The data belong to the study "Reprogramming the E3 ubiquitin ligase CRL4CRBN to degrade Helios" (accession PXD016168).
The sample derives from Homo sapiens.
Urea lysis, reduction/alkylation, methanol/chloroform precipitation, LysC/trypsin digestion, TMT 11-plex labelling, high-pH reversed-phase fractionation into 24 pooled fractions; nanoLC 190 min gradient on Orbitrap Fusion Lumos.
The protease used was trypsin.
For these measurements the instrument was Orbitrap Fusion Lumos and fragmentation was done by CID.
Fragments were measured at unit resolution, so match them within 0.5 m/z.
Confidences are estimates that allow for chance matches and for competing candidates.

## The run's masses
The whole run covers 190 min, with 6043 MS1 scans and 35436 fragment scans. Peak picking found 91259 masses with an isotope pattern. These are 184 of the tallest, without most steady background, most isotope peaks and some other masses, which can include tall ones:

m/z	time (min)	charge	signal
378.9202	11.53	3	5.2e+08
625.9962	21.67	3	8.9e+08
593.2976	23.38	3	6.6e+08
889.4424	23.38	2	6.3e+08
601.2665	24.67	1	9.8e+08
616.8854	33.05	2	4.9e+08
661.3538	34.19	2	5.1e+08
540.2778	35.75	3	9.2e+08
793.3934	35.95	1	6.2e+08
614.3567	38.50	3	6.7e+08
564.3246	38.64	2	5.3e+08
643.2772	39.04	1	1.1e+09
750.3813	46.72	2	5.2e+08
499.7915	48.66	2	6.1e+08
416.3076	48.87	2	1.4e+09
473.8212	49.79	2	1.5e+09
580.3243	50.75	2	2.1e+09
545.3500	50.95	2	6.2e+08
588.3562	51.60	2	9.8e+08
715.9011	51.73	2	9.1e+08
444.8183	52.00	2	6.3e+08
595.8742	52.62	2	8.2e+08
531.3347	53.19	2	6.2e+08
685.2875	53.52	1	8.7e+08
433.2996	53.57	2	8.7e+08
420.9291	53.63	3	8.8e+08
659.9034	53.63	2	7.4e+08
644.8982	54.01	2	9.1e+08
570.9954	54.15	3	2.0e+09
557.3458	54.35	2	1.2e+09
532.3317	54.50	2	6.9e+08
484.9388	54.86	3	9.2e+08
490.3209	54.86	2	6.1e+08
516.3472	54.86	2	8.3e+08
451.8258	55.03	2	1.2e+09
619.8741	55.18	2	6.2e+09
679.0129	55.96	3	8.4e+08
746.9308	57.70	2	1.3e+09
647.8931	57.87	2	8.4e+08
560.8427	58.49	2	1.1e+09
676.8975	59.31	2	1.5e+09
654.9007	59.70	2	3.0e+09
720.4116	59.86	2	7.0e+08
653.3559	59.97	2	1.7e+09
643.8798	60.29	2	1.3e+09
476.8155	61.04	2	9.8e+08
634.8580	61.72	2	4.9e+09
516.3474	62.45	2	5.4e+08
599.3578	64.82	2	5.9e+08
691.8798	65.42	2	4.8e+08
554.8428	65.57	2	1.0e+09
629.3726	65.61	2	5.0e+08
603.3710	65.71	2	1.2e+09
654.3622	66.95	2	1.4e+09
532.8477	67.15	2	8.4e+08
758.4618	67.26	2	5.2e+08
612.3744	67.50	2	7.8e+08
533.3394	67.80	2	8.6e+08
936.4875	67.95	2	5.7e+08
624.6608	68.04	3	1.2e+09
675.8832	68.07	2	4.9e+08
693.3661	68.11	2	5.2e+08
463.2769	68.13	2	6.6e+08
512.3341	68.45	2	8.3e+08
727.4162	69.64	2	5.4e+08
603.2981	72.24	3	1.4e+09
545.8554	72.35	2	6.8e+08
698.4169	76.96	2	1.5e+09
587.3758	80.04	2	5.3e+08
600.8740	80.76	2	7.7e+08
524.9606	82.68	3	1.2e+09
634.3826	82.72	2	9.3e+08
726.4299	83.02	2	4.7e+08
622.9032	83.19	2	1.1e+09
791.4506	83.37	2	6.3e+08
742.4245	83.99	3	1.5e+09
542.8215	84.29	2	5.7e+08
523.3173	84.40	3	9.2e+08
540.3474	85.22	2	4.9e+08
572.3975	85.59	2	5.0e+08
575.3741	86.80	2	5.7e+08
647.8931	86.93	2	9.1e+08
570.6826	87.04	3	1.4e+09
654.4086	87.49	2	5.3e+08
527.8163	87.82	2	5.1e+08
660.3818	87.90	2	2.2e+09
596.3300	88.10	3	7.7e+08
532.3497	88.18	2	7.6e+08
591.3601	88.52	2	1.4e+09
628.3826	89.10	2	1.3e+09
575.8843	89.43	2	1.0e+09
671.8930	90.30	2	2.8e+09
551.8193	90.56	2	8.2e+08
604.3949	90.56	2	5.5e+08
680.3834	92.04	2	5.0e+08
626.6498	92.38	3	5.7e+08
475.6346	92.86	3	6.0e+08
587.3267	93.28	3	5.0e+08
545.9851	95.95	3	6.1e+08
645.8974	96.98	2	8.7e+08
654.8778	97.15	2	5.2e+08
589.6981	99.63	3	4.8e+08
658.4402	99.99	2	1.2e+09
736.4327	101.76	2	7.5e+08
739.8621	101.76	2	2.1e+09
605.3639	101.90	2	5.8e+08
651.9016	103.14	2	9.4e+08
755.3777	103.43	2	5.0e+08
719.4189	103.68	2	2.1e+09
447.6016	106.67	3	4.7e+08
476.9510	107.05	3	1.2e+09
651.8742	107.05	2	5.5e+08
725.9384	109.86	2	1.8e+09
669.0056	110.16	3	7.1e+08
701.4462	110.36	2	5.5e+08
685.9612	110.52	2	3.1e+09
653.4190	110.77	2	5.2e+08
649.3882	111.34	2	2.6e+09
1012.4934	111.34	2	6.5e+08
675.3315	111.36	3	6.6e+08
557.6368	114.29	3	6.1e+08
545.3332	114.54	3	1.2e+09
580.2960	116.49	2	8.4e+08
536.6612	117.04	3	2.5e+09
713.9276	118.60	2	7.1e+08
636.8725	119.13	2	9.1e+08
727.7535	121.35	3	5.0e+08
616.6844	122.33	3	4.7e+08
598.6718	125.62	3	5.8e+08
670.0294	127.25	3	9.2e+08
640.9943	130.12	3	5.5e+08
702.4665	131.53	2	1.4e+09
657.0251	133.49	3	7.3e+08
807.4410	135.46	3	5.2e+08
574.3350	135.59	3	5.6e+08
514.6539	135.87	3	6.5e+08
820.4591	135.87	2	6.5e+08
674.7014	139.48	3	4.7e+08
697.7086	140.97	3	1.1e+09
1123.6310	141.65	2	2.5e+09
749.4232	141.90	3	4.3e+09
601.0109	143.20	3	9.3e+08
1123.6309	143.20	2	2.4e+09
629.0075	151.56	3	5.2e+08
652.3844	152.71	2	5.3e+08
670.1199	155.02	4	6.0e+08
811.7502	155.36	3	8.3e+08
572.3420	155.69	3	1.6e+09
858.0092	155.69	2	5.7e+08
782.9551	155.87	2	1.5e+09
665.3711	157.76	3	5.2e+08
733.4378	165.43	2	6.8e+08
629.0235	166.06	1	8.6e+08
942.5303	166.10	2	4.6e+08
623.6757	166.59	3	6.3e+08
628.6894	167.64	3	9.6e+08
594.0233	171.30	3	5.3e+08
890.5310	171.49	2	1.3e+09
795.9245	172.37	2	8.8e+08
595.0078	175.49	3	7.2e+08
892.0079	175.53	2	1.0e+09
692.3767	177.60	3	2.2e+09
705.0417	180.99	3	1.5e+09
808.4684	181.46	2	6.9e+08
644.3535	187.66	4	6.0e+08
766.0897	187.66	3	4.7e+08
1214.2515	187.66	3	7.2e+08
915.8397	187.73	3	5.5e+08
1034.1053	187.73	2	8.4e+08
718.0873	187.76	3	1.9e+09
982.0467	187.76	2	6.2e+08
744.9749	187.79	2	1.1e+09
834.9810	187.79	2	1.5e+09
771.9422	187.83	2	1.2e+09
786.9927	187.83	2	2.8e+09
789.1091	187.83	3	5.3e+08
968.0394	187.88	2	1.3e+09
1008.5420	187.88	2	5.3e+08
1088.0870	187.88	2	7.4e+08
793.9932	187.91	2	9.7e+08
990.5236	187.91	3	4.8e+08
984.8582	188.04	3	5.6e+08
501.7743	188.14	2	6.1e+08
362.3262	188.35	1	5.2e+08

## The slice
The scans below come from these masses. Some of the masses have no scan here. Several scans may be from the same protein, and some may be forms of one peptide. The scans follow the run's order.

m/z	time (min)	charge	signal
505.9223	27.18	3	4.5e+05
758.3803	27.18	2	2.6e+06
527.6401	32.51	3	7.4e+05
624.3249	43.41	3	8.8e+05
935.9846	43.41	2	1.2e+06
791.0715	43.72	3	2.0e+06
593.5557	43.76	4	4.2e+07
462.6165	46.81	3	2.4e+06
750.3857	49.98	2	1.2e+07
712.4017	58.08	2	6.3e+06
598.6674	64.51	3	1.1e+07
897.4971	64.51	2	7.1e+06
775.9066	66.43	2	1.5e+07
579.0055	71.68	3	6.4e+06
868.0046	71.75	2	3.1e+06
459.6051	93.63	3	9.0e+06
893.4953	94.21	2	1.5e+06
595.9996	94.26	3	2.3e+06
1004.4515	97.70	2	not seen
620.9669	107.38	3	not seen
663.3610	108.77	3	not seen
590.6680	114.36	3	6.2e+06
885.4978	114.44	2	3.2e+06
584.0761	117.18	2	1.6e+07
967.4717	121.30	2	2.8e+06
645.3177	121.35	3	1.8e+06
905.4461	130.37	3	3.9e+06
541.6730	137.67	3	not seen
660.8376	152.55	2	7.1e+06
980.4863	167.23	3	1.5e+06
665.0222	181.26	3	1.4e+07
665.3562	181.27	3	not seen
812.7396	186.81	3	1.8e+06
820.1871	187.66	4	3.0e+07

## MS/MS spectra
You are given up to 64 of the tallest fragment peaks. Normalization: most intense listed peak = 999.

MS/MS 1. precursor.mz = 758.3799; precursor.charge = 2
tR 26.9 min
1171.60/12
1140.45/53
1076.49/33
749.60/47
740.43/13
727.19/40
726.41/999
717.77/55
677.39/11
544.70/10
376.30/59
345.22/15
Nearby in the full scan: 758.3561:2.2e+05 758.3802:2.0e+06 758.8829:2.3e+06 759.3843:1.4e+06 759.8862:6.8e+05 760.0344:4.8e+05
Explained peaks: b(1) at 345.22, y(1) at 376.30, b(4) at 677.39, parent-H2O²⁺ at 749.60, b(8) at 1140.45, y(8) at 1171.60
Possible peptides:
* [TMT6plex]-DNAFNM[Oxidation]SDK[TMT6plex] | very likely
Protein: Motile sperm domain-containing protein 2 (MOSPD2, Q8NHP6)

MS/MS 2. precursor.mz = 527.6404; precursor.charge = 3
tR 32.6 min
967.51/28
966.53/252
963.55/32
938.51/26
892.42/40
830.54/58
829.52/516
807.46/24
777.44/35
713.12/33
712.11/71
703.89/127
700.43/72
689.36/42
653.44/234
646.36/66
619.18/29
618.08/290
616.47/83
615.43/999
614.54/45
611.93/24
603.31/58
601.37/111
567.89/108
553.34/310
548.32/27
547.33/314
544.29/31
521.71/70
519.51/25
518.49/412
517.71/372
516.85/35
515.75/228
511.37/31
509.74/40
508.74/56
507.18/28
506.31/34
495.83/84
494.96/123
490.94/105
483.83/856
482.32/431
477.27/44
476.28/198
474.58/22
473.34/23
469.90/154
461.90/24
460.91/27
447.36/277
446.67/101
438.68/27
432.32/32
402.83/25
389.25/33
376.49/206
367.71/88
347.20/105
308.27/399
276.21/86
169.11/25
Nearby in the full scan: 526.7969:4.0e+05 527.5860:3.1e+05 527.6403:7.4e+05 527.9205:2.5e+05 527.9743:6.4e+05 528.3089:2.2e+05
Explained peaks: y(1) at 376.49, y(7)²⁺ at 446.67, y(8)²⁺ at 482.32, y(9)²⁺ at 517.71, b(2) at 547.33, b(2) M+1 at 548.32, b(10)²⁺ at 603.31, y(5) at 646.36, b(4) at 689.36, y(8) at 963.55
Possible peptides:
* [TMT6plex]-MWAAVFGGGVK[TMT6plex] | likely
Protein: DmX-like protein 2 (DMXL2, Q8TDJ6), if the peptide is right

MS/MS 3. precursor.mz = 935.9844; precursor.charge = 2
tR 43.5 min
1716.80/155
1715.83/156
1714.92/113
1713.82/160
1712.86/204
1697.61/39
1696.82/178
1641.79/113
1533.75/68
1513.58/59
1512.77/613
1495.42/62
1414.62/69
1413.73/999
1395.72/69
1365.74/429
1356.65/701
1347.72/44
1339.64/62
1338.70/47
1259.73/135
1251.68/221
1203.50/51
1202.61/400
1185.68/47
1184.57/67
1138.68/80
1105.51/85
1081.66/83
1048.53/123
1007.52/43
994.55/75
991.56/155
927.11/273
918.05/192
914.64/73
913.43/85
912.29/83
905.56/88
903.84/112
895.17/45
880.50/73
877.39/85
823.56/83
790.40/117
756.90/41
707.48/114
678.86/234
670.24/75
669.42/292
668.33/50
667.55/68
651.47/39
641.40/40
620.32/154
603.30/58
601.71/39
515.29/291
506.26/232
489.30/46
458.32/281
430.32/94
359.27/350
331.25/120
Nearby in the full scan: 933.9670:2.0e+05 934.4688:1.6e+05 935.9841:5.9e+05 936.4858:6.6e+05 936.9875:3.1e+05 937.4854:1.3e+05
Explained peaks: a(1) at 331.25, b(1) at 359.27, a(2) at 430.32, b(2) at 458.32, y(4)-NH3 at 489.30, y(4) at 506.26, b(3) at 515.29, y(13)²⁺ at 601.71, y(5)-NH3 at 603.30, y(5) at 620.32, a(5) at 641.40, b(5)-H2O at 651.47, b(5) at 669.42, b(5) M+1 at 670.24, y(15)²⁺ at 678.86, y(16)²⁺ at 707.48, y(17)²⁺ at 756.90, y(7) at 790.40, b(7) at 823.56, y(8) at 877.39, b(8) at 880.50, parent-H2O²⁺ at 927.11, y(10) at 991.56, b(10) at 994.55, y(11) at 1048.53, b(11) at 1081.66, y(12) at 1105.51, b(12) at 1138.68, y(13)-H2O at 1184.57, y(13) at 1202.61, y(13) M+1 at 1203.50, b(13) at 1251.68, y(14) at 1259.73, y(15)-H2O at 1338.70, y(15)-NH3 at 1339.64, b(14)-H2O at 1347.72, y(15) at 1356.65, b(14) at 1365.74, y(16)-H2O at 1395.72, y(16) at 1413.73, y(16) M+1 at 1414.62, y(17) at 1512.77, y(17) M+1 at 1513.58, b(16) at 1533.75, b(17) at 1696.82
Possible peptides:
* [TMT6plex]-EVGPGPGGGGSGINPAYR | near certain
Protein: Tumor necrosis factor receptor superfamily member 19L (RELT, Q969Z4)

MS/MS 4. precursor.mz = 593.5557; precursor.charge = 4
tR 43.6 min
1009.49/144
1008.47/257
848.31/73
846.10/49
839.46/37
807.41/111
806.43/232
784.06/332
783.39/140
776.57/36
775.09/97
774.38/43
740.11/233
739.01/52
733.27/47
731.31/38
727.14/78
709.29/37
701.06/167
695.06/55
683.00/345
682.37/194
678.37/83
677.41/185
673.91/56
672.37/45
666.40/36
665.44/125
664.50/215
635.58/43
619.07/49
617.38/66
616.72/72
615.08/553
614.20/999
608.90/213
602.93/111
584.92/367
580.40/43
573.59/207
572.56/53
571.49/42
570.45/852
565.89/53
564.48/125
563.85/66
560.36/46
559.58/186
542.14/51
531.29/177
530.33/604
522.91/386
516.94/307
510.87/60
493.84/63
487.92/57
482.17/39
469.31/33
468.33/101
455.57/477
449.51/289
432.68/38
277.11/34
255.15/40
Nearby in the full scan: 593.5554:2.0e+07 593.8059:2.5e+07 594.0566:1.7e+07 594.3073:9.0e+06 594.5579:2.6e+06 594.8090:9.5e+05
Explained peaks: y(2)-NH3 at 255.15, y(12)³⁺ at 455.57, y(4) at 468.33, y(4) M+1 at 469.31, y(14)³⁺ at 522.91, b(3) at 530.33, b(3) M+1 at 531.29, y(10)²⁺ at 570.45, b(8)²⁺ at 573.59, y(11)²⁺ at 614.20, b(9)²⁺ at 616.72, y(6) at 664.50, b(4) at 677.41, b(4) M+1 at 678.37, y(12)²⁺ at 682.37, b(17)³⁺ at 701.06, y(13)²⁺ at 740.11, b(12)²⁺ at 776.57, y(14)²⁺ at 783.39, b(5) at 806.43, b(5) M+1 at 807.41, b(7) at 1008.47, b(7) M+1 at 1009.49
Possible peptides:
* [TMT6plex]-QGDFESDHSGYVRPVPVPR | near certain
Protein: Structural maintenance of chromosomes flexible hinge domain-containing protein 1 (SMCHD1, A6NHR9)

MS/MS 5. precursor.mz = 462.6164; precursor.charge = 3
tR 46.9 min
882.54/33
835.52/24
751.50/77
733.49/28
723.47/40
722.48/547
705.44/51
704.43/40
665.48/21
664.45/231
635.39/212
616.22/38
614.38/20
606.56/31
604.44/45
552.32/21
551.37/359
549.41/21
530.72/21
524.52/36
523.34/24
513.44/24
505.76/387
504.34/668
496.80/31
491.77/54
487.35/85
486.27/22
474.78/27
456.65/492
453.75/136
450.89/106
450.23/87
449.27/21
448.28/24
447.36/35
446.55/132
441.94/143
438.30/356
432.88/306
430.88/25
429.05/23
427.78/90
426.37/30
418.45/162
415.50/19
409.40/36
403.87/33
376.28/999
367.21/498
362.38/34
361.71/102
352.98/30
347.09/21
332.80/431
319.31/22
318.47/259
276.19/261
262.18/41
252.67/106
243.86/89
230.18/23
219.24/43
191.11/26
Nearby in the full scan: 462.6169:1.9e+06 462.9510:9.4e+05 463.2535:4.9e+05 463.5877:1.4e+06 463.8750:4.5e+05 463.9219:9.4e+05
Explained peaks: y(2)²⁺ at 252.67, b(3)²⁺ at 276.19, y(3)²⁺ at 318.47, b(4)²⁺ at 332.80, y(4)²⁺ at 361.71, b(5)-H2O²⁺ at 367.21, y(1) at 376.28, y(5)²⁺ at 418.45, b(6)-H2O²⁺ at 432.88, b(2) at 438.30, b(6)²⁺ at 441.94, parent-H2O³⁺ at 456.65, y(6)²⁺ at 474.78, y(2)-NH3 at 487.35, y(2) at 504.34, b(7)²⁺ at 505.76, a(3) at 523.34, b(3) at 551.37, b(3) M+1 at 552.32, y(3) at 635.39, b(4) at 664.45, b(4) M+1 at 665.48, y(4)-H2O at 704.43, y(4)-NH3 at 705.44, y(4) at 722.48, y(4) M+1 at 723.47, b(5)-H2O at 733.49, b(5) at 751.50, y(5) at 835.52, b(6) at 882.54
Possible peptides:
* [TMT6plex]-AHILSMQK[TMT6plex] | near certain
Protein: Type II inositol 1,4,5-trisphosphate 5-phosphatase (INPP5B, P32019)

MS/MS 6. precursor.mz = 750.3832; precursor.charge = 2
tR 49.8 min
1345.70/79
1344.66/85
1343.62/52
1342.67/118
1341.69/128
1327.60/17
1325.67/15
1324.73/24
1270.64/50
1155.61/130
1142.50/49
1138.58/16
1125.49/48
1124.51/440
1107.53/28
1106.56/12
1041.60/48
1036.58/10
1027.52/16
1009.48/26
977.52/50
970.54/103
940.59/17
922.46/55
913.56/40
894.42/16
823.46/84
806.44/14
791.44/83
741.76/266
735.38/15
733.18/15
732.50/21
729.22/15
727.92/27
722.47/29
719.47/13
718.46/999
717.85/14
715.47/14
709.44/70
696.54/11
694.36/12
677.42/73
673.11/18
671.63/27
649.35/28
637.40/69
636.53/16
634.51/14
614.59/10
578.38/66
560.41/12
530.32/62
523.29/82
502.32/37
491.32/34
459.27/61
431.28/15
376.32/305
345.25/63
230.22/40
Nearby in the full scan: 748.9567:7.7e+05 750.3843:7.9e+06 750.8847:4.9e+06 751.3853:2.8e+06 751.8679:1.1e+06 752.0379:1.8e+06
Compared with scan 1, the neutral mass is about 15.99 Da lighter. Recurring here: scan 1's b(1), b(4) and y(1). Moved by the same mass: scan 1's b(8) to 1124.51, y(8) to 1155.61.
Explained peaks: b(1) at 345.25, y(1) at 376.32, b(2) at 459.27, y(2) at 491.32, a(3) at 502.32, b(3) at 530.32, y(3) at 578.38, a(4) at 649.35, b(4) at 677.42, y(4) at 709.44, parent-H2O²⁺ at 741.76, b(5) at 791.44, y(5) at 823.46, b(6) at 922.46, y(6) at 970.54, b(7) at 1009.48, y(7) at 1041.60, b(8)-H2O at 1106.56, b(8)-NH3 at 1107.53, b(8) at 1124.51, b(8) M+1 at 1125.49, y(8) at 1155.61
Possible peptides:
* [TMT6plex]-DNAFNMSDK[TMT6plex] | near certain
Protein: Motile sperm domain-containing protein 2 (MOSPD2, Q8NHP6)

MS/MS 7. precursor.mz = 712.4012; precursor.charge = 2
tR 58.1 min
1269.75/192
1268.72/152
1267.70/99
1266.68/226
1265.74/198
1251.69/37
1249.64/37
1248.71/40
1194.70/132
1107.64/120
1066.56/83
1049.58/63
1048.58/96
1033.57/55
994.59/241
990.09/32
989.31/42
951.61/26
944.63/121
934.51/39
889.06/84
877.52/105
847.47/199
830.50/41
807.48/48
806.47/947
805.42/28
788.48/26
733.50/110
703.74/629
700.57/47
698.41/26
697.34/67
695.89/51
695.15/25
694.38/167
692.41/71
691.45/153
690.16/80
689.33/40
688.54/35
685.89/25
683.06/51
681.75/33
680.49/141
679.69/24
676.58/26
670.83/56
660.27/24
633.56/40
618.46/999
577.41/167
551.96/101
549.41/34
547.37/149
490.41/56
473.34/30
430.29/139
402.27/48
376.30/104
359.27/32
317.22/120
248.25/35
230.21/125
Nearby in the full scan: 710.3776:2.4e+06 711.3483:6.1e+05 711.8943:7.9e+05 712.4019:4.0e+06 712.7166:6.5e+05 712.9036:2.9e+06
Explained peaks: b(1) at 317.22, y(1)-NH3 at 359.27, y(1) at 376.30, a(2) at 402.27, b(2) at 430.29, y(2)-NH3 at 473.34, y(2) at 490.41, y(3) at 547.37, a(3) at 549.41, b(3) at 577.41, y(4) at 618.46, b(4) at 691.45, b(4) M+1 at 692.41, parent-H2O²⁺ at 703.74, y(5) at 733.50, b(5)-H2O at 788.48, b(5) at 806.47, b(5) M+1 at 807.48, y(6)-NH3 at 830.50, y(6) at 847.47, b(6) at 877.52, b(7) at 934.51, y(7) at 994.59, b(8) at 1048.58, b(8) M+1 at 1049.58, y(8) at 1107.64
Possible peptides:
* [TMT6plex]-SLFNDAGNK[TMT6plex] | near certain
Protein: BRCA1-associated RING domain protein 1 (BARD1, Q99728)

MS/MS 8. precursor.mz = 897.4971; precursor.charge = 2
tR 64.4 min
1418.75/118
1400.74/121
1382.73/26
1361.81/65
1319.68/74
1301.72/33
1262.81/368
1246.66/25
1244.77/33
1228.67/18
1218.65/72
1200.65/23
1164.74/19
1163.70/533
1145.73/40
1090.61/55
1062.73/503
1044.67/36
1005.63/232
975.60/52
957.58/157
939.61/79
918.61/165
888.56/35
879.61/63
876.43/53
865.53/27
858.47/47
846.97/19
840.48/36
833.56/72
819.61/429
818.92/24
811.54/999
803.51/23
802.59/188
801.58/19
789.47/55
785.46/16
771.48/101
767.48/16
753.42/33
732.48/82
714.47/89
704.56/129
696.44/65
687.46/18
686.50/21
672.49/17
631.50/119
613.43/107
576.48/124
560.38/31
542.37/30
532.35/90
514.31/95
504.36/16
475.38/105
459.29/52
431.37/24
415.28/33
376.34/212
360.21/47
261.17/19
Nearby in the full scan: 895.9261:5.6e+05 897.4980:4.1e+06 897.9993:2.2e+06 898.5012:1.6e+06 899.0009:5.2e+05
Explained peaks: y(1) at 376.34, b(4)-H2O at 415.28, y(2) at 475.38, a(5) at 504.36, b(5)-H2O at 514.31, b(5) at 532.35, y(3) at 576.48, b(6)-H2O at 613.43, b(6) at 631.50, y(4)-H2O at 686.50, y(4) at 704.56, b(7)-H2O at 714.47, b(7) at 732.48, b(8)-H2O at 771.48, b(8) at 789.47, y(5)-H2O at 801.58, y(5)-NH3 or y(13)-H2O²⁺ at 802.59, y(13)²⁺ at 811.54, y(5) at 819.61, b(9)-H2O at 858.47, b(9) at 876.43, parent-H2O²⁺ at 888.56, y(6) at 918.61, b(10)-H2O at 957.58, b(10) at 975.60, y(7) at 1005.63, y(8)-H2O at 1044.67, y(8) at 1062.73, b(11) at 1090.61, y(9)-H2O at 1145.73, y(9) at 1163.70, y(9) M+1 at 1164.74, b(12)-H2O at 1200.65, b(12) at 1218.65, y(10)-H2O at 1244.77, y(10) at 1262.81, b(13)-H2O at 1301.72, b(13) at 1319.68, y(11) at 1361.81, b(14)-H2O at 1400.74, b(14) at 1418.75
Possible peptides:
* TAPYVVTGSVDQTVK[TMT6plex] | near certain
Protein: Platelet-activating factor acetylhydrolase IB subunit beta (PAFAH1B1, P43034)

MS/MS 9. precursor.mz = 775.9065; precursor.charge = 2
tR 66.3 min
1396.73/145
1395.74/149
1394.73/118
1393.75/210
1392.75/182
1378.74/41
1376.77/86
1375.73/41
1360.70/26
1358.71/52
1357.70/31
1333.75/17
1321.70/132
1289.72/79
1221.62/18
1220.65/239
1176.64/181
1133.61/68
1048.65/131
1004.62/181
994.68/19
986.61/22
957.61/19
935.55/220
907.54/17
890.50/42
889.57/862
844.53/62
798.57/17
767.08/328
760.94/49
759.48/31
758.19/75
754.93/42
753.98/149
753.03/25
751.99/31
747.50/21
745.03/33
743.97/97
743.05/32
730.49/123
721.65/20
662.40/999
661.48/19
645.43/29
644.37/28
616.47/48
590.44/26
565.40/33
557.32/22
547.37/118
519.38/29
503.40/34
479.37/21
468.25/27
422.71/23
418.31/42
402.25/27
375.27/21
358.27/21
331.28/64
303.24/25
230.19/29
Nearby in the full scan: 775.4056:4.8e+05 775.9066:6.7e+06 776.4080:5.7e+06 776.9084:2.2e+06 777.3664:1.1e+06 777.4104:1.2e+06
Explained peaks: a(1) at 303.24, b(1) at 331.28, y(3)-NH3 at 358.27, y(3) at 375.27, b(2) at 418.31, y(4) at 503.40, a(3) at 519.38, b(3) at 547.37, y(5) at 616.47, b(4)-H2O at 644.37, b(4) at 662.40, a(5) at 747.50, y(6)-NH3 at 759.48, parent-H2O²⁺ at 767.08, y(7) at 889.57, y(7) M+1 at 890.50, b(6) at 935.55, y(8)-H2O at 986.61, y(8) at 1004.62, b(7) at 1048.65, y(9) at 1133.61, b(8) at 1176.64, y(10) at 1220.65, y(10) M+1 at 1221.62, b(9) at 1289.72, b(10)-H2O at 1358.71, b(10) at 1376.77
Possible peptides:
* [TMT6plex]-TSEDIC[Carbamidomethyl]LQLSR | near certain
Protein: Motile sperm domain-containing protein 2 (MOSPD2, Q8NHP6)

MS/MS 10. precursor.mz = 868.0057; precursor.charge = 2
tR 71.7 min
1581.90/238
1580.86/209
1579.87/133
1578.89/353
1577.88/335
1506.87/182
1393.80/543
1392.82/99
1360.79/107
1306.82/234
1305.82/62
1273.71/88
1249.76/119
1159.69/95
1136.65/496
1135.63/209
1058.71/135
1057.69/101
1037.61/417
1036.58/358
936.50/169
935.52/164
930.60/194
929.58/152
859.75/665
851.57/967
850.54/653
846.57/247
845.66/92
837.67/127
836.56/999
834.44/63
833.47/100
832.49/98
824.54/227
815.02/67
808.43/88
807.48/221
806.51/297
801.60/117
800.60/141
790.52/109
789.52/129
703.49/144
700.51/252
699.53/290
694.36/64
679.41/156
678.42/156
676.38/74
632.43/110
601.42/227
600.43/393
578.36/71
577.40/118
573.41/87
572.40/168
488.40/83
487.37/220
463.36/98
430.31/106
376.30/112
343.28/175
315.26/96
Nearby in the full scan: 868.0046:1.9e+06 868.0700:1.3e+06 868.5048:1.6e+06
Explained peaks: a(1) at 315.26, b(1) at 343.28, y(1) at 376.30, b(2) at 430.31, y(2) at 463.36, b(3) at 487.37, b(3) M+1 at 488.40, a(4) at 572.40, y(3) at 577.40, b(4) at 600.43, y(4) at 678.42, b(5) at 699.53, y(5)-NH3 at 789.52, b(6) at 800.60, y(5) at 806.51, b(7) at 929.58, y(6) at 935.52, y(7) at 1036.58, b(8) at 1057.69, y(8) at 1135.63, y(10) at 1305.82, y(11) at 1392.82
Possible peptides:
* [TMT6plex]-LSGIVTEQTNSK[TMT6plex] | near certain
Protein: DmX-like protein 2 (DMXL2, Q8TDJ6)

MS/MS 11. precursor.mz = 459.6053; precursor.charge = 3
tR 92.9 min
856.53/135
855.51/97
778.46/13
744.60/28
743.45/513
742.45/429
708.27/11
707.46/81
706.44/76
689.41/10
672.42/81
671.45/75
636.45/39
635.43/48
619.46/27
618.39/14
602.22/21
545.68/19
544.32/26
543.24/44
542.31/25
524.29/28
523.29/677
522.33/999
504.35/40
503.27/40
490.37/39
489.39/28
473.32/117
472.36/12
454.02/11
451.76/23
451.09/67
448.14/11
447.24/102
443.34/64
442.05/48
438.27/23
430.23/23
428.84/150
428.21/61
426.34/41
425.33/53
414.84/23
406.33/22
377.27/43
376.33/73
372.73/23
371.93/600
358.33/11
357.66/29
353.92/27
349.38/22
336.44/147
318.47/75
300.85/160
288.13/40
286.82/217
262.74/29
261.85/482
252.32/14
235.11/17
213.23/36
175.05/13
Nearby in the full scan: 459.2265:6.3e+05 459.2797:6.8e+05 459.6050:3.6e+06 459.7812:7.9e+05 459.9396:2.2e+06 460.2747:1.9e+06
Explained peaks: y(4)²⁺ at 261.85, y(2) at 288.13, b(3)²⁺ at 300.85, b(4)²⁺ at 336.44, b(5)²⁺ at 371.93, y(3) at 425.33, b(2) at 503.27, y(4) at 522.33, y(5) at 635.43, b(4) at 671.45, y(6) at 706.44, b(5) at 742.45, b(6) at 855.51
Possible peptides:
* [TMT6plex]-SWPAAIPHLR | near certain
Protein: Metal-response element-binding transcription factor 2 (MTF2, Q9Y483)

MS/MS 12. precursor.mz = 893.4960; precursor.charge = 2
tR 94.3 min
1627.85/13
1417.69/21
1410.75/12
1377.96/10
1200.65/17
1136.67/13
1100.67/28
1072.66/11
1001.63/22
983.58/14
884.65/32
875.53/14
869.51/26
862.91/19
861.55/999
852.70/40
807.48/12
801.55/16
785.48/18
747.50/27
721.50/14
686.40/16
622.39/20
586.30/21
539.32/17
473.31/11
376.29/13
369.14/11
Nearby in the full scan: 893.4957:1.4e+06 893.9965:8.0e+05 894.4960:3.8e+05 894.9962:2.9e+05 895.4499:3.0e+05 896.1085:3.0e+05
Explained peaks: y(1) at 376.29, b(2) at 473.31, y(2) at 539.32, b(3) at 586.30, y(3) at 686.40, y(4) at 785.48, b(5) at 801.55, parent-H2O²⁺ at 884.65, b(7)-H2O at 983.58, b(7) at 1001.63, b(8) at 1100.67, b(10) at 1410.75
Possible peptides:
* [TMT6plex]-DQLSQSIVM[Oxidation]YK[TMT6plex] | very likely
Protein: Structural maintenance of chromosomes flexible hinge domain-containing protein 1 (SMCHD1, A6NHR9)

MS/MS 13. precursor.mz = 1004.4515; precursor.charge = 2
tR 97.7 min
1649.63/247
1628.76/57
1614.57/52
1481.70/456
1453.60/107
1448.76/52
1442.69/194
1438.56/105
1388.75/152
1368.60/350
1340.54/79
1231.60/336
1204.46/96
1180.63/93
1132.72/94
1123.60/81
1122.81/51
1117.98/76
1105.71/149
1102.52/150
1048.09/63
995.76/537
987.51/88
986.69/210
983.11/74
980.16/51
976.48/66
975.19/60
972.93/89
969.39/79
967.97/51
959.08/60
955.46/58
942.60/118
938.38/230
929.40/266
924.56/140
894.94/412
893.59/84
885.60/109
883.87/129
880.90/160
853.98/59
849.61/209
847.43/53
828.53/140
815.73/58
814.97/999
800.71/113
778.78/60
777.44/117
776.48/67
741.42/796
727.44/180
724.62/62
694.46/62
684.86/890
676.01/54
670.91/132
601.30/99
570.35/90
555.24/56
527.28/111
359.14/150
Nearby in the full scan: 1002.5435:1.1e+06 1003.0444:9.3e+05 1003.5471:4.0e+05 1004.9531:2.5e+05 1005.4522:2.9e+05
Explained peaks: b(1) at 359.14, y(4) or a(3) at 527.28, b(3) at 555.24, b(10)²⁺ at 684.86, y(12)²⁺ at 727.44, b(11)²⁺ at 741.42, y(6) at 777.44, b(12)²⁺ at 814.97, b(5) at 828.53, b(6) at 885.60, b(13)²⁺ at 894.94, b(7)-H2O at 924.56, b(14)²⁺ at 938.38, b(7) at 942.60, parent-H2O²⁺ at 995.76, b(8) at 1102.52, y(9) at 1123.60, y(10) at 1180.63, b(9) at 1231.60, a(10) at 1340.54, b(10) at 1368.60, y(12) at 1453.60, b(11) at 1481.70, b(12) at 1628.76, y(14) at 1649.63
Possible peptides:
* [TMT6plex]-EPVC[Carbamidomethyl]LGGC[Carbamidomethyl]EHIFC[Carbamidomethyl]SN | near certain
Protein: BRCA1-associated RING domain protein 1 (BARD1, Q99728)

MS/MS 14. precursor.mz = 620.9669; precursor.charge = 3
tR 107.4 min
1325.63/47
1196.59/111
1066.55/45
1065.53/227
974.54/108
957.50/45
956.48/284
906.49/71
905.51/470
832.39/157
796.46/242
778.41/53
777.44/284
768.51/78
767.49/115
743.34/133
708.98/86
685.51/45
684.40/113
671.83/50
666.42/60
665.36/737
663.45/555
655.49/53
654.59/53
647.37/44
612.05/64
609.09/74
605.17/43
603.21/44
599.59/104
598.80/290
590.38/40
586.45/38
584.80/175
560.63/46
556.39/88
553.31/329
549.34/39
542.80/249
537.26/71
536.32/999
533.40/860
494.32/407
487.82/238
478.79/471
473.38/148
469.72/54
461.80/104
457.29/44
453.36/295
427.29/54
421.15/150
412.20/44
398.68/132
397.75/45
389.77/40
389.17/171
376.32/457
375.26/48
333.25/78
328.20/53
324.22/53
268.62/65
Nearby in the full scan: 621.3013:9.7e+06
Explained peaks: y(2)²⁺ at 268.62, y(3)²⁺ at 333.25, y(1) at 376.32, y(4)²⁺ at 398.68, b(5)²⁺ at 453.36, y(5)-H2O²⁺ at 469.72, y(5)²⁺ at 478.79, b(2) at 494.32, b(6)²⁺ at 533.40, y(2) at 536.32, y(2) M+1 at 537.26, y(6)²⁺ at 542.80, b(7)²⁺ at 598.80, y(3)-H2O at 647.37, b(8)²⁺ at 663.45, y(3) at 665.36, y(3) M+1 at 666.42, y(8)²⁺ at 684.40, b(9)²⁺ at 743.34, b(4) at 777.44, y(4) at 796.46, b(5) at 905.51, b(5) M+1 at 906.49, y(5) at 956.48, y(5) M+1 at 957.50, b(6) at 1065.53, b(6) M+1 at 1066.55, b(7) at 1196.59, b(8) at 1325.63
Possible peptides:
* [TMT6plex]-TYPWQC[Carbamidomethyl]MEC[Carbamidomethyl]K[TMT6plex] | near certain
Protein: PHD finger protein 10 (PHF10, Q8WUB8)

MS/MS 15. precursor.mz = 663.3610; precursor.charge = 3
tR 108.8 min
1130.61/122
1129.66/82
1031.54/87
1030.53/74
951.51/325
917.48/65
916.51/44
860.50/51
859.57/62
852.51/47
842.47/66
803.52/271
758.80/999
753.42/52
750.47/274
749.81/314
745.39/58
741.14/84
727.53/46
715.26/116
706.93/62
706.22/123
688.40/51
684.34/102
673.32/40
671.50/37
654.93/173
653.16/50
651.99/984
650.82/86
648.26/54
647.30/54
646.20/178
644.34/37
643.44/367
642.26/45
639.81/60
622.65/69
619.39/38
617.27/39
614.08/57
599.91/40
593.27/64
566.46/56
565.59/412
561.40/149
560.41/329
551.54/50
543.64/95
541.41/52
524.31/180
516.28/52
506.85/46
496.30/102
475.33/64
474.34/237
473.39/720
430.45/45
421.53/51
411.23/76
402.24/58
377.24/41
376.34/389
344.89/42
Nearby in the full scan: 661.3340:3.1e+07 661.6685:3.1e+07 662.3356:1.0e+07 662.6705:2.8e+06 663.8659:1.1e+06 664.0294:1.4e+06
Explained peaks: y(1) at 376.34, y(2) at 473.39, y(2) M+1 at 474.34, a(2) at 496.30, b(2) at 524.31, y(3) at 560.41, y(3) M+1 at 561.40, b(8)²⁺ at 565.59, b(10)²⁺ at 650.82, b(11)²⁺ at 715.26, y(5)-H2O at 727.53, y(5) at 745.39, b(5) at 753.42, b(12)²⁺ at 758.80, y(6)-NH3 at 842.47, y(6) at 859.57, b(6) at 916.51, b(7) at 1030.53, b(8) at 1129.66
Possible peptides:
* [TMT6plex]-FFAGTYNVNGQSPK[TMT6plex] | near certain
Protein: Type II inositol 1,4,5-trisphosphate 5-phosphatase (INPP5B, P32019)

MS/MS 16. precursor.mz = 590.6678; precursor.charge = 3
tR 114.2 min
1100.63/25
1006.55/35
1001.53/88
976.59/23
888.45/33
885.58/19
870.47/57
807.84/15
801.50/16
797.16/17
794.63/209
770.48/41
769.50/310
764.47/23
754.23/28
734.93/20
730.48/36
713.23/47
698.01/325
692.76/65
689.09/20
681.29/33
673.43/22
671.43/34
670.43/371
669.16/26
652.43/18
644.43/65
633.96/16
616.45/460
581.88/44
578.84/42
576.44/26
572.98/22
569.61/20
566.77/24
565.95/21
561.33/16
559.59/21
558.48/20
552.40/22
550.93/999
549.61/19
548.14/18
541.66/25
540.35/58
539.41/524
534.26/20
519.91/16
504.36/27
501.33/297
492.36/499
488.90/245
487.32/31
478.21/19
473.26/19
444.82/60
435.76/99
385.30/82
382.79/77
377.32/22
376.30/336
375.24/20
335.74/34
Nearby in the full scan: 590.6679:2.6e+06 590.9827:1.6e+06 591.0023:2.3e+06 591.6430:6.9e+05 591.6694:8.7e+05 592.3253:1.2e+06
Compared with scan 12, the neutral mass is about 16.00 Da lighter. The peaks in common include scan 12's b(2), b(5), b(7), b(8), y(1) and y(2). Moved by the same mass: scan 12's y(3) to 670.43, y(4) to 769.50.
Explained peaks: y(3)²⁺ at 335.74, y(1) at 376.30, y(1) M+1 at 377.32, y(4)²⁺ at 385.30, b(6)-H2O²⁺ at 435.76, b(6)²⁺ at 444.82, b(2) at 473.26, b(7)-H2O²⁺ at 492.36, b(7)²⁺ at 501.33, y(2) at 539.41, b(8)²⁺ at 550.93, a(3) at 558.48, b(9)²⁺ at 616.45, y(3) at 670.43, y(3) M+1 at 671.43, b(4) at 673.43, b(10)²⁺ at 698.01, y(4) at 769.50, y(4) M+1 at 770.48, b(5) at 801.50, b(6)-H2O at 870.47, b(6) at 888.45, b(7) at 1001.53, b(8) at 1100.63
Possible peptides:
* [TMT6plex]-DQLSQSIVMYK[TMT6plex] | near certain
Protein: Structural maintenance of chromosomes flexible hinge domain-containing protein 1 (SMCHD1, A6NHR9)

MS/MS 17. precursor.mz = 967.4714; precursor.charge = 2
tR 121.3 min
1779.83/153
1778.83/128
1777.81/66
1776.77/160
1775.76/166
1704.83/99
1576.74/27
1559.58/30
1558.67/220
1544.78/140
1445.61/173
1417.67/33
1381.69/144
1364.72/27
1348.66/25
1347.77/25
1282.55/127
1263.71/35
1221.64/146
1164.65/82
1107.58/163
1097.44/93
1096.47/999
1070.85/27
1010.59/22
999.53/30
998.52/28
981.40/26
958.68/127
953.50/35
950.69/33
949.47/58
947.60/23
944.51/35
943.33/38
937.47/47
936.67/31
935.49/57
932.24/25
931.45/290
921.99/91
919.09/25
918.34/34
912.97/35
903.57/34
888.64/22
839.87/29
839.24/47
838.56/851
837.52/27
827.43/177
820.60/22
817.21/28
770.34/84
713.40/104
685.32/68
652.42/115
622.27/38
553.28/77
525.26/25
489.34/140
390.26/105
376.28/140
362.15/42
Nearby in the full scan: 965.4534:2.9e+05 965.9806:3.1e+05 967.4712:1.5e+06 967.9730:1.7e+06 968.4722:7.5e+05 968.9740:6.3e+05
Explained peaks: a(1) at 362.15, y(1) at 376.28, b(1) at 390.26, y(2) at 489.34, a(2) at 525.26, b(2) at 553.28, y(3) at 652.42, a(3) at 685.32, b(3) at 713.40, b(4) at 770.34, y(4)-H2O at 820.60, b(5) at 827.43, y(4) at 838.56, y(5)-H2O at 935.49, y(5)-H2O M+1 at 936.67, parent-H2O²⁺ at 958.68, b(7) at 981.40, y(6) at 1010.59, b(8) at 1096.47, b(8) M+1 at 1097.44, y(7) at 1107.58, y(8) at 1164.65, y(9) at 1221.64, b(9) at 1282.55, y(10)-NH3 at 1364.72, y(10) at 1381.69, a(10) at 1417.67, b(10) at 1445.61, y(11) at 1544.78, b(11) at 1558.67, b(11) M+1 at 1559.58
Possible peptides:
* [TMT6plex]-C[Carbamidomethyl]YC[Carbamidomethyl]GGPGDWYLK[TMT6plex] | near certain
Protein: Metal-response element-binding transcription factor 2 (MTF2, Q9Y483)

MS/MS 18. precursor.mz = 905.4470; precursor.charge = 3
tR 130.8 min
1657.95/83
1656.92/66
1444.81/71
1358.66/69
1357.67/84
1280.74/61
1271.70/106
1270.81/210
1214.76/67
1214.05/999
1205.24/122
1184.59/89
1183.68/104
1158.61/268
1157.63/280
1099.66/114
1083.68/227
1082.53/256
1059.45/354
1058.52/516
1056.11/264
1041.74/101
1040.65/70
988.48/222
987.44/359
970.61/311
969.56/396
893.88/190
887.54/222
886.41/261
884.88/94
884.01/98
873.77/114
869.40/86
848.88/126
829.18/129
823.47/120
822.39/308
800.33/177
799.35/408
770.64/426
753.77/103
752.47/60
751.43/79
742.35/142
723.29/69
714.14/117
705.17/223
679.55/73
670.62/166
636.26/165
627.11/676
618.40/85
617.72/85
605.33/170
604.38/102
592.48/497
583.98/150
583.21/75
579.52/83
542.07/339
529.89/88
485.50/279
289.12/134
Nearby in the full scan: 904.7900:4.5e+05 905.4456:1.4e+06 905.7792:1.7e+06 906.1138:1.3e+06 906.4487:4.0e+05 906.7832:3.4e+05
Explained peaks: y(2) at 289.12, b(7)²⁺ or y(9)-H2O²⁺ at 485.50, y(10)²⁺ at 529.89, b(8)²⁺ at 542.07, y(11)²⁺ at 579.52, b(9)²⁺ at 592.48, b(4) at 604.38, y(5) at 605.33, b(12)-H2O²⁺ or y(14)-H2O²⁺ at 714.14, y(6) at 742.35, b(5) at 751.43, b(13)-H2O²⁺ at 770.64, y(7) at 799.35, y(7) M+1 at 800.33, b(6) at 822.39, b(6) M+1 at 823.47, b(14)²⁺ at 829.18, y(8)-NH3 at 869.40, y(17)²⁺ at 873.77, y(8) at 886.41, b(7) at 969.56, b(7) M+1 at 970.61, y(9) at 987.44, y(9) M+1 at 988.48, y(10) at 1058.52, y(10) M+1 at 1059.45, b(8) at 1082.53, b(9) at 1183.68, b(9) M+1 at 1184.59, b(22)²⁺ at 1214.05, b(23)²⁺ or b(10) at 1270.81, y(13) or b(11) at 1357.67, b(14) at 1656.92, b(14) M+1 at 1657.95
Possible peptides:
* [TMT6plex]-ATSDFAFITSSSLVATSGHSNDNR | near certain
Protein: DmX-like protein 2 (DMXL2, Q8TDJ6)

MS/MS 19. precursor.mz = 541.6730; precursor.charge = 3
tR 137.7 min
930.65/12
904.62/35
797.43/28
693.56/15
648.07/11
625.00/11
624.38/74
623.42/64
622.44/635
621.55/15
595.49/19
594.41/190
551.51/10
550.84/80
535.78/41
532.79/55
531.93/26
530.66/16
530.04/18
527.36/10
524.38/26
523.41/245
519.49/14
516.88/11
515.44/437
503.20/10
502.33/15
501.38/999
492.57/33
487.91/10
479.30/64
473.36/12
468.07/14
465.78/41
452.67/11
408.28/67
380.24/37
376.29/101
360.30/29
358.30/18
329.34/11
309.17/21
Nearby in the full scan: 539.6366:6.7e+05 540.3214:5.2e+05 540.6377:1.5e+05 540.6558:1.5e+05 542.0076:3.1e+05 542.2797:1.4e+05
Explained peaks: b(5)²⁺ at 360.30, y(1) at 376.29, b(2)-H2O at 408.28, b(7)²⁺ at 465.78, y(7)²⁺ at 501.38, b(8)²⁺ at 515.44, y(2) or b(3) at 523.41, parent-H2O³⁺ at 535.78, y(3) at 594.41, y(3) M+1 at 595.49, b(4) at 622.44, b(4) M+1 at 623.42, b(10)²⁺ at 624.38, y(6) at 904.62
Possible peptides:
* [TMT6plex]-VPPVPPNVAFK[TMT6plex] | near certain
Protein: Metal-response element-binding transcription factor 2 (MTF2, Q9Y483)

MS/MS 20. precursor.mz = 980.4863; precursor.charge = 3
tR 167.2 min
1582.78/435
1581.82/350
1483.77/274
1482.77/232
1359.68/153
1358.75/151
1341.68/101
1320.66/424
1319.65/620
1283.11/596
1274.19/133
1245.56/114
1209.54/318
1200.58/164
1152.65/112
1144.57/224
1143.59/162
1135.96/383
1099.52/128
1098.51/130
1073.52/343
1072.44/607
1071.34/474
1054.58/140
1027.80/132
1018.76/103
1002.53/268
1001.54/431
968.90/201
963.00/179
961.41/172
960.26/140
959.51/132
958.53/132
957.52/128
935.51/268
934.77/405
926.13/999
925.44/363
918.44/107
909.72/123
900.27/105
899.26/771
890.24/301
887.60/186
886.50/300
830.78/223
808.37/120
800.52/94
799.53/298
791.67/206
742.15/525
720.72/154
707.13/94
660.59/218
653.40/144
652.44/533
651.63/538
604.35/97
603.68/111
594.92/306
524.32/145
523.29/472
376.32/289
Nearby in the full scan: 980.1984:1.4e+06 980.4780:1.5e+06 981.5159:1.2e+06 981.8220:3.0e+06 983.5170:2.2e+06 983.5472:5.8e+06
Explained peaks: y(1) at 376.32, y(2) at 523.29, y(2) M+1 at 524.32, y(3) at 652.44, y(3) M+1 at 653.40, b(10)²⁺ at 742.15, b(11)²⁺ at 791.67, y(4) at 799.53, y(4) M+1 at 800.52, y(5) at 886.50, y(5) M+1 at 887.60, b(13)-H2O²⁺ at 890.24, b(13)²⁺ at 899.26, y(14)²⁺ at 918.44, b(14)-H2O²⁺ at 925.44, b(14)²⁺ at 934.77, y(6) at 1001.54, y(6) M+1 at 1002.53, b(16)²⁺ at 1027.80, y(7)-H2O at 1054.58, b(17)²⁺ at 1071.34, y(7) at 1072.44, y(7) M+1 at 1073.52, y(8) at 1143.59, b(18)²⁺ at 1144.57, b(19)²⁺ at 1209.54, b(9) at 1319.65, b(9) M+1 at 1320.66, y(10)-NH3 at 1341.68, y(10) at 1358.75, y(10) M+1 at 1359.68, b(10) at 1482.77, b(11) at 1581.82
Possible peptides:
* [TMT6plex]-EIQDDM[Oxidation]QTLYVNTAADSFEFK[TMT6plex] | near certain
Protein: Structural maintenance of chromosomes flexible hinge domain-containing protein 1 (SMCHD1, A6NHR9)

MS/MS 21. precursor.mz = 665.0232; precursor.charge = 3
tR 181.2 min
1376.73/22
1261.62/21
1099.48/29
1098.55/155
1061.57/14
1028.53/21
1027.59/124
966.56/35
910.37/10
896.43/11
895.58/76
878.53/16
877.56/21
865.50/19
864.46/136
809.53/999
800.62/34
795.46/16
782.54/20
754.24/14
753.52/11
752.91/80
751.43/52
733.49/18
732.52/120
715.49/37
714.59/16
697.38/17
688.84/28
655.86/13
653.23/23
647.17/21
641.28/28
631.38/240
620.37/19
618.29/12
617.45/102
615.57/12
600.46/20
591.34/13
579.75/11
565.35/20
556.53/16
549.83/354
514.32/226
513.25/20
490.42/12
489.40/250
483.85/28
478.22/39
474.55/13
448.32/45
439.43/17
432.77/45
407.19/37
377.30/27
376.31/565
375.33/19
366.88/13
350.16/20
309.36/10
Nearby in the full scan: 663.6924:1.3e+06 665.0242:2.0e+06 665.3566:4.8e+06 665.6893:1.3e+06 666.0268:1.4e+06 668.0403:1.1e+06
Explained peaks: y(1) at 376.31, y(1) M+1 at 377.30, b(5)²⁺ at 432.77, y(5)²⁺ at 448.32, y(6)²⁺ at 483.85, y(2) at 489.40, y(2) M+1 at 490.42, b(6)²⁺ at 514.32, b(7)²⁺ at 549.83, y(3)-NH3 at 600.46, y(3) at 617.45, y(3) M+1 at 618.29, b(8)²⁺ at 631.38, b(9)²⁺ at 688.84, y(4)-NH3 at 715.49, y(4) at 732.52, y(4) M+1 at 733.49, b(10)²⁺ at 752.91, b(11)-H2O²⁺ at 800.62, b(11)²⁺ at 809.53, b(5) at 864.46, b(5) M+1 at 865.50, y(5)-H2O at 877.56, y(5) at 895.58, y(5) M+1 at 896.43, y(6) at 966.56, b(6) at 1027.59, b(6) M+1 at 1028.53, b(7) at 1098.55, b(7) M+1 at 1099.48, b(8) at 1261.62, b(9) at 1376.73
Possible peptides:
* [TMT6plex]-DFQMLYAYDQLK[TMT6plex] | near certain
Protein: Type II inositol 1,4,5-trisphosphate 5-phosphatase (INPP5B, P32019)

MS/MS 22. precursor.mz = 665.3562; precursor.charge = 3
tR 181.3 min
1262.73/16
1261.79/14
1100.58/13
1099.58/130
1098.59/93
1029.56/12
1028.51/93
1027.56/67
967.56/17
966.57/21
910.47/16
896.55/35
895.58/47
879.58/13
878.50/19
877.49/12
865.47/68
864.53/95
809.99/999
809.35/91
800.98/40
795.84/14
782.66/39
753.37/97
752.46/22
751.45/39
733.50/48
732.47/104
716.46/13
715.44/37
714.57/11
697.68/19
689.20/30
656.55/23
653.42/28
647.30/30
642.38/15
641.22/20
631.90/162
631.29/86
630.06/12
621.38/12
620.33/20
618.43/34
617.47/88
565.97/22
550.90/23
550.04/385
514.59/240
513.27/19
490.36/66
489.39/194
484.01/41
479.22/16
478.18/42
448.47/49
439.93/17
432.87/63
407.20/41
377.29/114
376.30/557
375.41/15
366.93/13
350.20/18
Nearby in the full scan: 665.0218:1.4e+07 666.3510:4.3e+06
Explained peaks: y(1) at 376.30, y(1) M+1 at 377.29, y(5)²⁺ at 448.47, y(6)²⁺ at 484.01, y(2) at 489.39, y(2) M+1 at 490.36, b(6)²⁺ at 514.59, b(7)²⁺ at 550.04, y(3) at 617.47, y(3) M+1 at 618.43, b(3) at 620.33, b(8)²⁺ at 631.29, y(4)-NH3 at 715.44, y(4)-NH3 M+1 at 716.46, y(4) at 732.47, y(4) M+1 at 733.50, b(11)²⁺ at 809.35, b(5) at 864.53, b(5) M+1 at 865.47, y(5) at 895.58, y(6) at 966.57, b(6) at 1027.56, b(7) at 1098.59
Possible peptides:
* [TMT6plex]-DFQMLYAYDQLK[TMT6plex] selected as M+1 | near certain
Protein: Type II inositol 1,4,5-trisphosphate 5-phosphatase (INPP5B, P32019)

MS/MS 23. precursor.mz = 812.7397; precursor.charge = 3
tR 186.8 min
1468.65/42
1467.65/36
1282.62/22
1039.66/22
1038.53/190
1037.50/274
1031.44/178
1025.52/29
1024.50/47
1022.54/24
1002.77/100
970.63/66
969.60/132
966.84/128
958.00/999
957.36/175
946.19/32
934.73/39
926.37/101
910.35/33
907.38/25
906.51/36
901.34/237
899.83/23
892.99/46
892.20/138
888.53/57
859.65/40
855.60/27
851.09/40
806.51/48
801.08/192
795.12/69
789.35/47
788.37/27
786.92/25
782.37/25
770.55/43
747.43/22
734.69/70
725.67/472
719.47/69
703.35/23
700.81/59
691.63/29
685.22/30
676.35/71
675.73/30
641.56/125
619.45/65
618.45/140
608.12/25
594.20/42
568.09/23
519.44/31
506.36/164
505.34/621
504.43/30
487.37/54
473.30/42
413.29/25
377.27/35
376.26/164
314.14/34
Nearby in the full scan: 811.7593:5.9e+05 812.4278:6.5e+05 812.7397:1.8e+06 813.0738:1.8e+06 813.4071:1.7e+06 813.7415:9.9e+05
Explained peaks: y(1) at 376.26, y(1) M+1 at 377.27, y(2) at 505.34, y(2) M+1 at 506.36, y(3) at 618.45, y(3) M+1 at 619.45, b(8)²⁺ at 641.56, y(4) at 719.47, b(10)-H2O²⁺ at 725.67, y(5) at 806.51, b(5)-H2O at 888.53, b(5) at 906.51, b(5) M+1 at 907.38, b(14)-H2O²⁺ or y(14)-H2O²⁺ at 957.36, y(14)²⁺ or b(14)²⁺ at 966.84, y(6) at 969.60, y(6) M+1 at 970.63, b(15)²⁺ at 1031.44, b(6) at 1037.50, b(6) M+1 at 1038.53, b(10) at 1467.65
Possible peptides:
* [TMT6plex]-C[Carbamidomethyl]DIC[Carbamidomethyl]QMPFSVYSTLEK[TMT6plex] | near certain
Protein: B-cell lymphoma/leukemia 11B (BCL11B, Q9C0K0)

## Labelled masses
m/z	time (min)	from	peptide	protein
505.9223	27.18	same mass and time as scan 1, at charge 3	[TMT6plex]-DNAFNM[Oxidation]SDK[TMT6plex]	MOSPD2
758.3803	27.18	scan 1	[TMT6plex]-DNAFNM[Oxidation]SDK[TMT6plex]	MOSPD2
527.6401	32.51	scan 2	[TMT6plex]-MWAAVFGGGVK[TMT6plex] (uncertain)	DMXL2, if the peptide is right
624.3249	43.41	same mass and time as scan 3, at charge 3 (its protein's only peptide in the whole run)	[TMT6plex]-EVGPGPGGGGSGINPAYR	RELT (rests on one peptide)
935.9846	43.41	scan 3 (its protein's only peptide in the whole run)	[TMT6plex]-EVGPGPGGGGSGINPAYR	RELT (rests on one peptide)
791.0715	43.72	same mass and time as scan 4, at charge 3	[TMT6plex]-QGDFESDHSGYVRPVPVPR	SMCHD1
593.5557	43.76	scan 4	[TMT6plex]-QGDFESDHSGYVRPVPVPR	SMCHD1
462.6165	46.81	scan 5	[TMT6plex]-AHILSMQK[TMT6plex]	INPP5B
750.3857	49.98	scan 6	[TMT6plex]-DNAFNMSDK[TMT6plex]	MOSPD2
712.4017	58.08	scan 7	[TMT6plex]-SLFNDAGNK[TMT6plex]	BARD1
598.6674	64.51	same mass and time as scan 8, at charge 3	TAPYVVTGSVDQTVK[TMT6plex]	PAFAH1B1
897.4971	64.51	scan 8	TAPYVVTGSVDQTVK[TMT6plex]	PAFAH1B1
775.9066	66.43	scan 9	[TMT6plex]-TSEDIC[Carbamidomethyl]LQLSR	MOSPD2
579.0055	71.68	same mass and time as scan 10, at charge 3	[TMT6plex]-LSGIVTEQTNSK[TMT6plex]	DMXL2
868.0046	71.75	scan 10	[TMT6plex]-LSGIVTEQTNSK[TMT6plex]	DMXL2
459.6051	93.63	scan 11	[TMT6plex]-SWPAAIPHLR	MTF2
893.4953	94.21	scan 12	[TMT6plex]-DQLSQSIVM[Oxidation]YK[TMT6plex]	SMCHD1
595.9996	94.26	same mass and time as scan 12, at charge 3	[TMT6plex]-DQLSQSIVM[Oxidation]YK[TMT6plex]	SMCHD1
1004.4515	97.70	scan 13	[TMT6plex]-EPVC[Carbamidomethyl]LGGC[Carbamidomethyl]EHIFC[Carbamidomethyl]SN	BARD1
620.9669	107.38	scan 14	[TMT6plex]-TYPWQC[Carbamidomethyl]MEC[Carbamidomethyl]K[TMT6plex]	PHF10
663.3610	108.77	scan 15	[TMT6plex]-FFAGTYNVNGQSPK[TMT6plex]	INPP5B
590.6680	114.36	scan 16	[TMT6plex]-DQLSQSIVMYK[TMT6plex]	SMCHD1
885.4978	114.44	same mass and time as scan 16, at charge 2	[TMT6plex]-DQLSQSIVMYK[TMT6plex]	SMCHD1
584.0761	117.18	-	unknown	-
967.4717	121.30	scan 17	[TMT6plex]-C[Carbamidomethyl]YC[Carbamidomethyl]GGPGDWYLK[TMT6plex]	MTF2
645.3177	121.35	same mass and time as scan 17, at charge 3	[TMT6plex]-C[Carbamidomethyl]YC[Carbamidomethyl]GGPGDWYLK[TMT6plex]	MTF2
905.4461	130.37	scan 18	[TMT6plex]-ATSDFAFITSSSLVATSGHSNDNR	DMXL2
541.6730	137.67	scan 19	[TMT6plex]-VPPVPPNVAFK[TMT6plex]	MTF2
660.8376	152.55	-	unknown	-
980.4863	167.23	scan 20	[TMT6plex]-EIQDDM[Oxidation]QTLYVNTAADSFEFK[TMT6plex]	SMCHD1
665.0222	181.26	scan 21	[TMT6plex]-DFQMLYAYDQLK[TMT6plex]	INPP5B
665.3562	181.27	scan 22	[TMT6plex]-DFQMLYAYDQLK[TMT6plex] selected as M+1	INPP5B
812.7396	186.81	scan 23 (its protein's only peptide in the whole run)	[TMT6plex]-C[Carbamidomethyl]DIC[Carbamidomethyl]QMPFSVYSTLEK[TMT6plex]	BCL11B (rests on one peptide)
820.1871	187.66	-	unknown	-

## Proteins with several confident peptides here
- Scans 1, 6 and 9: 2 peptides of Motile sperm domain-containing protein 2 (MOSPD2, Q8NHP6). These scans cover residues 457-476 of its 518 residues.
- Scans 4, 12, 16 and 20: 3 peptides of Structural maintenance of chromosomes flexible hinge domain-containing protein 1 (SMCHD1, A6NHR9). These scans cover residues 208-226, 394-414 and 1631-1641 of its 2005 residues.
- Scans 5, 15, 21 and 22: 3 peptides of Type II inositol 1,4,5-trisphosphate 5-phosphatase (INPP5B, P32019). These scans cover residues 313-320, 347-360 and 548-559 of its 993 residues.
- Scans 7 and 13: 2 peptides of BRCA1-associated RING domain protein 1 (BARD1, Q99728). These scans cover residues 59-73 and 131-139 of its 777 residues.
- Scans 10 and 18: 2 peptides of DmX-like protein 2 (DMXL2, Q8TDJ6). These scans cover residues 1197-1208 and 2854-2877 of its 3036 residues. Scan 2 may belong here too.
- Scans 11, 17 and 19: 3 peptides of Metal-response element-binding transcription factor 2 (MTF2, Q9Y483). These scans cover residues 204-215, 350-360 and 488-497 of its 593 residues.